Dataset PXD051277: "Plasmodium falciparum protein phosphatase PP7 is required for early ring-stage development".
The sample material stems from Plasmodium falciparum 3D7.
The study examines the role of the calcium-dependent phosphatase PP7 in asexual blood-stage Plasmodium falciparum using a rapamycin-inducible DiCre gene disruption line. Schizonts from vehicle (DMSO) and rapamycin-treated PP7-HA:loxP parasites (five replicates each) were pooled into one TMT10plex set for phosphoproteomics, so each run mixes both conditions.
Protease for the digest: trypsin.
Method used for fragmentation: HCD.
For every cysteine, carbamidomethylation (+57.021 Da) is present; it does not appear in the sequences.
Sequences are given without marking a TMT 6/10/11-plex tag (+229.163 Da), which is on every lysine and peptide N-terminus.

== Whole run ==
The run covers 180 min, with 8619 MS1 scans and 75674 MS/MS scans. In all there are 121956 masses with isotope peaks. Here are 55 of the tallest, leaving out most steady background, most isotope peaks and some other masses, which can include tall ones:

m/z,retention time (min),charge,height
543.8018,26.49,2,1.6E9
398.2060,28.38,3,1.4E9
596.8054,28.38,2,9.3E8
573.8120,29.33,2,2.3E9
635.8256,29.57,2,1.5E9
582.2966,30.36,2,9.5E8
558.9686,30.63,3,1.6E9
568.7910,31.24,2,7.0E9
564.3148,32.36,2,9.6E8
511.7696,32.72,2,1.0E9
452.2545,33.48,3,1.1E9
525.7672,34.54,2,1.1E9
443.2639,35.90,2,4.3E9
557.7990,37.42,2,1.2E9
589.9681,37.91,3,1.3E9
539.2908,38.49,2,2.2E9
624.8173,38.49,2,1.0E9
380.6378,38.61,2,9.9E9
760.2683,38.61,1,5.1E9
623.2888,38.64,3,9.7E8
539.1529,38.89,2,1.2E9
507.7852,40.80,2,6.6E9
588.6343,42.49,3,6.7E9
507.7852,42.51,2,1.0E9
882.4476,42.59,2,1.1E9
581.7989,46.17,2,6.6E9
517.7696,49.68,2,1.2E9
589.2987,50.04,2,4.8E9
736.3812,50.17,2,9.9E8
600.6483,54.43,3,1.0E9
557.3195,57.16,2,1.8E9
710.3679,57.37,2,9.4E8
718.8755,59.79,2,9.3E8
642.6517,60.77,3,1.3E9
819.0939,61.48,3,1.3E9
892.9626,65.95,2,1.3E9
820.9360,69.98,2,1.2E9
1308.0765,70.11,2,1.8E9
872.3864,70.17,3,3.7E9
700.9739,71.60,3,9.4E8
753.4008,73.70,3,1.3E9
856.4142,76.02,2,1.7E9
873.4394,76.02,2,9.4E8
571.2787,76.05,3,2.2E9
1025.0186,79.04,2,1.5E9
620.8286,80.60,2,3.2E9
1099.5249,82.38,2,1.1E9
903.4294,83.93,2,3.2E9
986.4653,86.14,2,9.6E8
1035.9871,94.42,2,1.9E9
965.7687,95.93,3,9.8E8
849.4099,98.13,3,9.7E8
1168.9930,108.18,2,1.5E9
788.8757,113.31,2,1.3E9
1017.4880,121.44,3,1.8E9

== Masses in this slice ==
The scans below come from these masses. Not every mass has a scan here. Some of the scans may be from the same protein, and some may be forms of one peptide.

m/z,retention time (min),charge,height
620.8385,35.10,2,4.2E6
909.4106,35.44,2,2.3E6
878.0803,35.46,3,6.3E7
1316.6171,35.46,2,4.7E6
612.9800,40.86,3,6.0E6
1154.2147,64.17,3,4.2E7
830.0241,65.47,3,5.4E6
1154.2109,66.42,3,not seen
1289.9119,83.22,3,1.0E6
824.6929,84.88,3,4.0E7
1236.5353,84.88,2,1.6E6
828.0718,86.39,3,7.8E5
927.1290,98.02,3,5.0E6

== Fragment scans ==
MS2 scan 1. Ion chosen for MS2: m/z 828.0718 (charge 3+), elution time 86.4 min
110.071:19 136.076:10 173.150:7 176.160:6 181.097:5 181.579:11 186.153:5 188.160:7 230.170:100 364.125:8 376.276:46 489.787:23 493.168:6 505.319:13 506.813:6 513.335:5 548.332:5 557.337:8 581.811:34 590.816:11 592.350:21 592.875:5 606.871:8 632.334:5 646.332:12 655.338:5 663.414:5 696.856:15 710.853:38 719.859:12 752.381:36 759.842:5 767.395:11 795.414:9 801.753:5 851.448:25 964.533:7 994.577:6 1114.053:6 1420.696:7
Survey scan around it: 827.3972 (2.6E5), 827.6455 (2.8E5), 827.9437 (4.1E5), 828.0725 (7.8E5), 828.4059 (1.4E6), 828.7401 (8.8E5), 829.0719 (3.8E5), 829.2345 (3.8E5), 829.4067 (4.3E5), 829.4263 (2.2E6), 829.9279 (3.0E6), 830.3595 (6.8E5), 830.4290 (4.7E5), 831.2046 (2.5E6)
Peak labels: 376.28 = y1, 505.32 = y2, 592.35 = y3, 752.38 = y4, 851.45 = y5, 964.53 = y6, 489.79 = b4++, 759.84 = b8++, 581.81 = b6-H3PO4++, 646.33 = b7-H3PO4++, 1420.70 = b8-H3PO4, 710.85 = b8-H3PO4++, 767.40 = b9-H3PO4++, 795.41 = precursor-H3PO4+++, 230.17 = intact tag
Peptide call: FKEDS[Phospho]DEEIVCSEK
Conf.: 0.99
Source protein: Ribosome quality control complex subunit 2 (PF3D7_1202600, A0A144A0J9)

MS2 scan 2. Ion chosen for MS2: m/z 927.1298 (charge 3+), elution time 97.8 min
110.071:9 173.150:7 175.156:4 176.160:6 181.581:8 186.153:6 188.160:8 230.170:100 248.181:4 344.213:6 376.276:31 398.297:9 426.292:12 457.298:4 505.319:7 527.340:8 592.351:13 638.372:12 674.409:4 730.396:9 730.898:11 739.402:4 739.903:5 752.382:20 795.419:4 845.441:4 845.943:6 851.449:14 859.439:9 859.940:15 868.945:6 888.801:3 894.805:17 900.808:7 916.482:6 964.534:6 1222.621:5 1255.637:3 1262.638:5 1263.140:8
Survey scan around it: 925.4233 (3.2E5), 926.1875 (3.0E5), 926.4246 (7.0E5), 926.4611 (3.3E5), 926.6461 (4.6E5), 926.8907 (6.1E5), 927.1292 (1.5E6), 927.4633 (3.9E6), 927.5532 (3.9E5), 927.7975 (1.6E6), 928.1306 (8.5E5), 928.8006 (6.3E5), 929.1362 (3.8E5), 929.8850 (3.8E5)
Compared with scan 1, the neutral mass is about 297.17 Da heavier. Shared peaks include scan 1's y1, y2, y3, y4, y5 and y6. Moved by the same mass, divided by the ion's charge: scan 1's b4++ to 638.37 (b7++ here).
Peak labels: 376.28 = y1, 505.32 = y2, 592.35 = y3, 752.38 = y4, 851.45 = y5, 964.53 = y6, 1222.62 = y8, 426.29 = b2, 527.34 = b3, 674.41 = b4, 638.37 = b7++, 730.40 = b9-H3PO4++, 859.44 = b11-H3PO4++, 398.30 = a2, 230.17 = intact tag, 730.90 = b9-H3PO4++ isotope, 859.94 = b11-H3PO4++ isotope
Peptide call: PVTFKEDS[Phospho]DEEIVCSEK
Conf.: 0.99
Source protein: Ribosome quality control complex subunit 2 (PF3D7_1202600, A0A144A0J9)

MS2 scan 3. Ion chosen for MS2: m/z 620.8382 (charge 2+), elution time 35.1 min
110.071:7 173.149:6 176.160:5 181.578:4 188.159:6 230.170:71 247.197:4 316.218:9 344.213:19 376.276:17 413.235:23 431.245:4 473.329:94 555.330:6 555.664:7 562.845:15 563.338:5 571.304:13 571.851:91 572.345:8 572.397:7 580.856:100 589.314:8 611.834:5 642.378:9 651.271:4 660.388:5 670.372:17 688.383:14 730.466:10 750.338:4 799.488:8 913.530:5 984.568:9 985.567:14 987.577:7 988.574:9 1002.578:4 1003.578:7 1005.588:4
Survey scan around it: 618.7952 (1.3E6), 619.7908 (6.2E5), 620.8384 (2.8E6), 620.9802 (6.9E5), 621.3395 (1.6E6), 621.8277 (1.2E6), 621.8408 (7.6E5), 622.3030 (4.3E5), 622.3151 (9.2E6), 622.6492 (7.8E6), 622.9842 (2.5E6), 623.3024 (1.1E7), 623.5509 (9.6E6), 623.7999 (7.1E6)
Peak labels: 376.28 = y1, 473.33 = y2, 572.40 = y3, 730.47 = y5, 344.21 = b1, 799.49 = y6-H3PO4, 413.24 = b2-H3PO4, 571.30 = b4-H3PO4, 651.27 = b4-H2O, 670.37 = b5-H3PO4, 750.34 = b5-H2O, 316.22 = a1, 571.85 = precursor-H3PO4++, 611.83 = precursor-H2O++, 230.17 = intact tag
Peptide call: NS[Phospho]GTVPK
Conf.: 0.95
Source protein: Ribosome quality control complex subunit 2 (PF3D7_1202600, A0A144A0J9)

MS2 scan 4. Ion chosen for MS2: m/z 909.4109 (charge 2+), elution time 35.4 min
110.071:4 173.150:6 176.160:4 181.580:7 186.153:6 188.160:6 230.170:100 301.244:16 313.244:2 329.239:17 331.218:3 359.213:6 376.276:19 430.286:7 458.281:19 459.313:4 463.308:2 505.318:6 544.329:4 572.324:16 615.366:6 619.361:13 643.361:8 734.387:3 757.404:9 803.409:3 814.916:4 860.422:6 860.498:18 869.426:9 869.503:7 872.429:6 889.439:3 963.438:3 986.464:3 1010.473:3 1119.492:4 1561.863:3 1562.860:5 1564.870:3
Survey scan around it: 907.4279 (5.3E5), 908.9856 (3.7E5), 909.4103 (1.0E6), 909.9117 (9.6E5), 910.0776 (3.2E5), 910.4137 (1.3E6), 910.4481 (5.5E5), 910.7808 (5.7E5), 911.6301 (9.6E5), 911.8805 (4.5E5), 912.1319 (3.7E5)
Peak labels: 376.28 = y1, 505.32 = y2, 619.36 = y3, 734.39 = y4, 329.24 = b1, 458.28 = b2, 572.32 = b3, 643.36 = b4, 757.40 = b5, 803.41 = y5-H3PO4, 963.44 = y6-H3PO4, 986.46 = b7-H3PO4, 301.24 = a1, 430.29 = a2, 544.33 = a3, 615.37 = a4, 860.42 = precursor-H3PO4++, 230.17 = intact tag
Peptide call: VENANCS[Phospho]DNEK
Conf.: 0.99
Source protein: Ribosome quality control complex subunit 2 (PF3D7_1202600, A0A144A0J9)

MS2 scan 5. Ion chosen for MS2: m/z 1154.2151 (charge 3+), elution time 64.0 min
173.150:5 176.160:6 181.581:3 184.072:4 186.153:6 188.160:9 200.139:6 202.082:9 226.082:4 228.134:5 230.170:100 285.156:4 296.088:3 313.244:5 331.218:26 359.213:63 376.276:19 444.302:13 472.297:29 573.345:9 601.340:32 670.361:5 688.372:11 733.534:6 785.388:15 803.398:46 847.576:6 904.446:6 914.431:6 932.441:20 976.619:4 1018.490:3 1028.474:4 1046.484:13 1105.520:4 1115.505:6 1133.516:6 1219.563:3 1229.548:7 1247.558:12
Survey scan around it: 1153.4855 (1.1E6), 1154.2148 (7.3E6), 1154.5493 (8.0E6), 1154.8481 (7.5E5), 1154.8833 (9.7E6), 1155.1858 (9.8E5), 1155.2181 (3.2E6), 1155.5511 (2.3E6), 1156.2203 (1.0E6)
Peak labels: 376.28 = y1, 733.53 = y2, 847.58 = y3, 976.62 = y4, 359.21 = b1, 472.30 = b2, 601.34 = b3, 688.37 = b4, 803.40 = b5, 932.44 = b6, 1046.48 = b7, 1133.52 = b8, 1247.56 = b9, 670.36 = b4-H2O, 785.39 = b5-H2O, 914.43 = b6-H2O, 1028.47 = b7-H2O, 1115.51 = b8-H2O, 1229.55 = b9-H2O, 331.22 = a1, 444.30 = a2, 573.35 = a3, 904.45 = a6, 1018.49 = a7, 1105.52 = a8, 1219.56 = a9, 184.07 = internal NS-H2O, 200.14 = internal NI-CO, 202.08 = internal NS, 228.13 = internal NI, 285.16 = internal NIG, 230.17 = intact tag
Peptide call: EIESDENSNIGNINSDNS[Phospho]NEENKK
Conf.: 0.60
Other contenders: EIESDENSNIGNINS[Phospho]DNSNEENKK (0.40)
The fragments leave the site open.
Source protein: Ribosome quality control complex subunit 2 (PF3D7_1202600, A0A144A0J9)

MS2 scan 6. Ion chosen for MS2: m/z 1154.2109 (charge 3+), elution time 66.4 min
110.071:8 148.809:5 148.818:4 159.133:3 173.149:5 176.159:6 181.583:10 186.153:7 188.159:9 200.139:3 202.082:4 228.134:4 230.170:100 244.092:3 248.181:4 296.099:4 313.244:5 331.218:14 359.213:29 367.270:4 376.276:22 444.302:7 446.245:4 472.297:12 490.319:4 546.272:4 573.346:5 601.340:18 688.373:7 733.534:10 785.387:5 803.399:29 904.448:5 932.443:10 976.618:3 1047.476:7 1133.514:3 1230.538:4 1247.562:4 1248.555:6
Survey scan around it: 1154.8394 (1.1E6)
Peak labels: 376.28 = y1, 733.53 = y2, 367.27 = y2++, 976.62 = y4, 359.21 = b1, 472.30 = b2, 601.34 = b3, 688.37 = b4, 803.40 = b5, 932.44 = b6, 1133.51 = b8, 1247.56 = b9, 785.39 = b5-H2O, 1230.54 = b9-NH3, 331.22 = a1, 444.30 = a2, 573.35 = a3, 904.45 = a6, 200.14 = internal NI-CO, 202.08 = internal NS, 228.13 = internal NI, 244.09 = internal EN, 230.17 = intact tag
Peptide call: EIESDENSNIGNINS[Phospho]DNSNEENKK
Conf.: 0.50
Other contenders: EIESDENSNIGNINSDNS[Phospho]NEENKK (0.40)
The fragments leave the site open.
Source protein: Ribosome quality control complex subunit 2 (PF3D7_1202600, A0A144A0J9)

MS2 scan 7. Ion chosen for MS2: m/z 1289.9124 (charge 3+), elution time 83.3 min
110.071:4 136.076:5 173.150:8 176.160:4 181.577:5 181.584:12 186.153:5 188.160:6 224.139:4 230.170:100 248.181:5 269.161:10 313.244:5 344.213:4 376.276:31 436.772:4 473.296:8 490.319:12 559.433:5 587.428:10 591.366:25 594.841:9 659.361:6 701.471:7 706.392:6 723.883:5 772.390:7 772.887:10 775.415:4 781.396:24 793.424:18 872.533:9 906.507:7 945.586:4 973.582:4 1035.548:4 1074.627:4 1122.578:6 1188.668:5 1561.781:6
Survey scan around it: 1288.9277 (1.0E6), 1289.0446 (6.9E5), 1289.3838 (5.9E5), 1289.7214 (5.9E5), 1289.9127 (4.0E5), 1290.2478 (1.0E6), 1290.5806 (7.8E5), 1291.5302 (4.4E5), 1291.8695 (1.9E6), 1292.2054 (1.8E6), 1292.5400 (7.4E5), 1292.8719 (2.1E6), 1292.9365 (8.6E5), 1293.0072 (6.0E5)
Peak labels: 376.28 = y1, 490.32 = y2, 591.37 = y3, 706.39 = y4, 793.42 = y5, 906.51 = y6, 1035.55 = y7, 1122.58 = y8, 587.43 = b1, 701.47 = b2, 872.53 = b4, 436.77 = b4++, 973.58 = b5, 1074.63 = b6, 1188.67 = b7, 594.84 = b7++, 659.36 = b8++, 723.88 = b9++, 1561.78 = b10, 781.40 = b10++, 473.30 = y2-NH3, 775.42 = y5-H2O, 772.39 = b10-H2O++, 772.89 = b10-NH3++, 559.43 = a1, 945.59 = a5, 136.08 = Imm-Y, 230.17 = intact tag
Peptide call: KNGNTTNEEDVNSLCS[Phospho]S[Phospho]NYSEISDTNK
Conf.: 0.25
Other contenders: KNGNTTNEEDVNS[Phospho]LCSS[Phospho]NYSEISDTNK (0.20); KNGNTTNEEDVNS[Phospho]LCS[Phospho]SNYSEISDTNK (0.20); KNGNTTNEEDVNSLCSS[Phospho]NY[Phospho]SEISDTNK (0.10); other (0.25)
The fragments leave the site open.
Source protein: Ribosome quality control complex subunit 2 (PF3D7_1202600, A0A144A0J9), if the peptide is right

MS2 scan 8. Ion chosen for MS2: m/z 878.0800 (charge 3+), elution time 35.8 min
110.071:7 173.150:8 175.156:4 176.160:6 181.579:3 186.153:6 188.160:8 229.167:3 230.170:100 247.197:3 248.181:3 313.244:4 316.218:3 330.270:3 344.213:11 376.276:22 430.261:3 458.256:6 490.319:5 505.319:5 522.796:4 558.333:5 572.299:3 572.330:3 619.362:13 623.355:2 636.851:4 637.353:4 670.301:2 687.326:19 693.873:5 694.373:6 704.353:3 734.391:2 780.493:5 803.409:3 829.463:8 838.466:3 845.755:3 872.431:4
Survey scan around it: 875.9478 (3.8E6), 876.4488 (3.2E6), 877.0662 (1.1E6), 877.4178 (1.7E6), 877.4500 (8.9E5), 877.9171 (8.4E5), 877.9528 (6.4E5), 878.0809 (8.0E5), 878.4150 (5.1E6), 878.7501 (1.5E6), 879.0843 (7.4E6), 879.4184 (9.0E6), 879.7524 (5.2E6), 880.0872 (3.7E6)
Relative to scan 4, this peptide measures about 814.41 Da heavier. Recurring here: that scan's y1, y2, y3 and y4.
Peak labels: 376.28 = y1, 505.32 = y2, 619.36 = y3, 734.39 = y4, 344.21 = b1, 458.26 = b2, 572.30 = b3, 687.33 = b4, 522.80 = b5++, 572.33 = b6++, 636.85 = b7++, 693.87 = b8++, 803.41 = y5-H3PO4, 670.30 = b4-NH3, 316.22 = a1, 430.26 = a2, 230.17 = intact tag, 637.35 = b7++ isotope, 694.37 = b8++ isotope
Peptide call: NNNDKVENANCS[Phospho]DNEK
Conf.: 0.99
Source protein: Ribosome quality control complex subunit 2 (PF3D7_1202600, A0A144A0J9)

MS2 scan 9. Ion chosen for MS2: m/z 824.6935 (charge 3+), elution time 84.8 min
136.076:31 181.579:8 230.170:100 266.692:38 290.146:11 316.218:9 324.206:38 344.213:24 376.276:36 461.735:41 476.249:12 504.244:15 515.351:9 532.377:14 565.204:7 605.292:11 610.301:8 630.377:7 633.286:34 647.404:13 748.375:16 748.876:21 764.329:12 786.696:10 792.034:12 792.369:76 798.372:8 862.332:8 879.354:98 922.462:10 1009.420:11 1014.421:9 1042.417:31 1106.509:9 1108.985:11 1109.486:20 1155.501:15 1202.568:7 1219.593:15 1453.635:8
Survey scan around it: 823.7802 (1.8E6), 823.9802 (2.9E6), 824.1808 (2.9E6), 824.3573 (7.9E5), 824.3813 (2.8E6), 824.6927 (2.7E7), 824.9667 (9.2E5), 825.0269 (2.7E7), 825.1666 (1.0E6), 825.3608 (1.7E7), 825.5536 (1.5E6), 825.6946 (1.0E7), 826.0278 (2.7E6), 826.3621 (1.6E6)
Peak labels: 376.28 = y1, 532.38 = y2, 266.69 = y2++, 647.40 = y3, 324.21 = y3++, 922.46 = y5, 461.74 = y5++, 344.21 = b1, 504.24 = b2, 633.29 = b3, 764.33 = b4, 879.35 = b5, 1042.42 = b6, 1155.50 = b7, 515.35 = y2-NH3, 630.38 = y3-NH3, 1106.51 = y7-H3PO4, 1219.59 = y8-H3PO4, 610.30 = y8-H3PO4++, 748.38 = y10-H3PO4++, 862.33 = b5-NH3, 316.22 = a1, 476.25 = a2, 605.29 = a3, 1014.42 = a6, 792.03 = precursor-H3PO4+++, 136.08 = Imm-Y, 230.17 = intact tag, 748.88 = y10-H3PO4++ isotope
Peptide call: NCEMDYLLS[Phospho]DCDDRK
Conf.: 0.99
Source protein: Ribosome quality control complex subunit 2 (PF3D7_1202600, A0A144A0J9)

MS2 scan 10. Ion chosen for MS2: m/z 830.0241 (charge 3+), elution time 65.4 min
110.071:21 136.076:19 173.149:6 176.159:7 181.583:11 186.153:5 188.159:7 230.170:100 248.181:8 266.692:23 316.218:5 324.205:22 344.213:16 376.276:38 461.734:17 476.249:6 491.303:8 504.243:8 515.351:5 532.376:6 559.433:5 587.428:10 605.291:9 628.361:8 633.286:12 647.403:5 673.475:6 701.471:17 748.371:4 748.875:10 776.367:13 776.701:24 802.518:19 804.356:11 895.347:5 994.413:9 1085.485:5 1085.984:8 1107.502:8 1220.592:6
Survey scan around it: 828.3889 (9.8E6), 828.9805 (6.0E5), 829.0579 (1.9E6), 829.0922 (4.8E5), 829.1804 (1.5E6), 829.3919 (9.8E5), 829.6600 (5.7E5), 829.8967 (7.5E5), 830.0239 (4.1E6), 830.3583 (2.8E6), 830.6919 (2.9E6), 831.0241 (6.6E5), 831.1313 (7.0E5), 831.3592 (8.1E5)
Compared with scan 9, the neutral mass is about 15.99 Da heavier. Shared peaks include scan 9's b2, b3, y1, y2, y2++, y3, y3++ and y5++. Moved by the same mass: scan 9's b5 to 895.35.
Peak labels: 376.28 = y1, 532.38 = y2, 266.69 = y2++, 647.40 = y3, 324.21 = y3++, 461.73 = y5++, 344.21 = b1, 504.24 = b2, 633.29 = b3, 895.35 = b5, 515.35 = y2-NH3, 748.37 = y10-H3PO4++, 994.41 = b6-CH4SO, 1107.50 = b7-CH4SO, 316.22 = a1, 476.25 = a2, 605.29 = a3, 136.08 = Imm-Y, 230.17 = intact tag
Peptide call: NCEM[Oxidation]DYLLS[Phospho]DCDDRK
Conf.: 0.70
Other contenders: NCEM[Oxidation]DY[Phospho]LLSDCDDRK (0.30)
The fragments leave the site open.
Source protein: Ribosome quality control complex subunit 2 (PF3D7_1202600, A0A144A0J9)

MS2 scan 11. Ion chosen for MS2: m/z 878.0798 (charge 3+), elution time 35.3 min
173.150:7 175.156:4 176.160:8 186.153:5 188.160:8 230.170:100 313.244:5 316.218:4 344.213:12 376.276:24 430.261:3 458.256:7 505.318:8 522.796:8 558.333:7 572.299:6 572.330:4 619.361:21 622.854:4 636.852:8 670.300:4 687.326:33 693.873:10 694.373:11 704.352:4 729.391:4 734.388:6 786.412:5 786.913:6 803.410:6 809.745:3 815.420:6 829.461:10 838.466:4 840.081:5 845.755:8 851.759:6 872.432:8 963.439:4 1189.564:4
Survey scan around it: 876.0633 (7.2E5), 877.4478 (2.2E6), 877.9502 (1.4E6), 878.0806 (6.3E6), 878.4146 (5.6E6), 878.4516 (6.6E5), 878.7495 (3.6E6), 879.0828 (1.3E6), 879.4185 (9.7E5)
The same precursor as scan 8. Shared peaks include that scan's b5++, b6++, b7++, b8++, y1, y2, y3 and y4.
Peak labels: 376.28 = y1, 505.32 = y2, 619.36 = y3, 734.39 = y4, 344.21 = b1, 458.26 = b2, 572.30 = b3, 687.33 = b4, 522.80 = b5++, 572.33 = b6++, 636.85 = b7++, 693.87 = b8++, 729.39 = b9++, 786.41 = b10++, 803.41 = y5-H3PO4, 963.44 = y6-H3PO4, 670.30 = b4-NH3, 316.22 = a1, 430.26 = a2, 230.17 = intact tag, 694.37 = b8++ isotope, 786.91 = b10++ isotope
Peptide call: NNNDKVENANCS[Phospho]DNEK
Conf.: 0.99
Source protein: Ribosome quality control complex subunit 2 (PF3D7_1202600, A0A144A0J9)

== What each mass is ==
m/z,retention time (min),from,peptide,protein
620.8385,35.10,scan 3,NS[Phospho]GTVPK,Ribosome quality control complex subunit 2 (A0A144A0J9)
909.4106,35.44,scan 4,VENANCS[Phospho]DNEK,Ribosome quality control complex subunit 2 (A0A144A0J9)
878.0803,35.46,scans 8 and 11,NNNDKVENANCS[Phospho]DNEK,Ribosome quality control complex subunit 2 (A0A144A0J9)
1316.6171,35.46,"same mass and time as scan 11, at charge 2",NNNDKVENANCS[Phospho]DNEK,Ribosome quality control complex subunit 2 (A0A144A0J9)
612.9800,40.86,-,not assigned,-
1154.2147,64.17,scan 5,EIESDENSNIGNINSDNS[Phospho]NEENKK (site uncertain),Ribosome quality control complex subunit 2 (A0A144A0J9)
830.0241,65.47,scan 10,NCEM[Oxidation]DYLLS[Phospho]DCDDRK (site uncertain),Ribosome quality control complex subunit 2 (A0A144A0J9)
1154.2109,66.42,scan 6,EIESDENSNIGNINS[Phospho]DNSNEENKK (site uncertain),Ribosome quality control complex subunit 2 (A0A144A0J9)
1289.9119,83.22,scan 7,KNGNTTNEEDVNSLCS[Phospho]S[Phospho]NYSEISDTNK (only a guess),"Ribosome quality control complex subunit 2 (A0A144A0J9), if the peptide is right"
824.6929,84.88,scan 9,NCEMDYLLS[Phospho]DCDDRK,Ribosome quality control complex subunit 2 (A0A144A0J9)
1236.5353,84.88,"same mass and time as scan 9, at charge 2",NCEMDYLLS[Phospho]DCDDRK,Ribosome quality control complex subunit 2 (A0A144A0J9)
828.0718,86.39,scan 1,FKEDS[Phospho]DEEIVCSEK,Ribosome quality control complex subunit 2 (A0A144A0J9)
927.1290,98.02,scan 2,PVTFKEDS[Phospho]DEEIVCSEK,Ribosome quality control complex subunit 2 (A0A144A0J9)

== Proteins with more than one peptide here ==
- Scans 1, 2, 3, 4, 5, 6, 8, 9, 10 and 11: 7 peptides of Ribosome quality control complex subunit 2 (PF3D7_1202600, A0A144A0J9). These scans cover residues 234-240, 304-319, 576-590, 1224-1240 and 1313-1336 of its 2180 residues. Scan 7 may belong here too.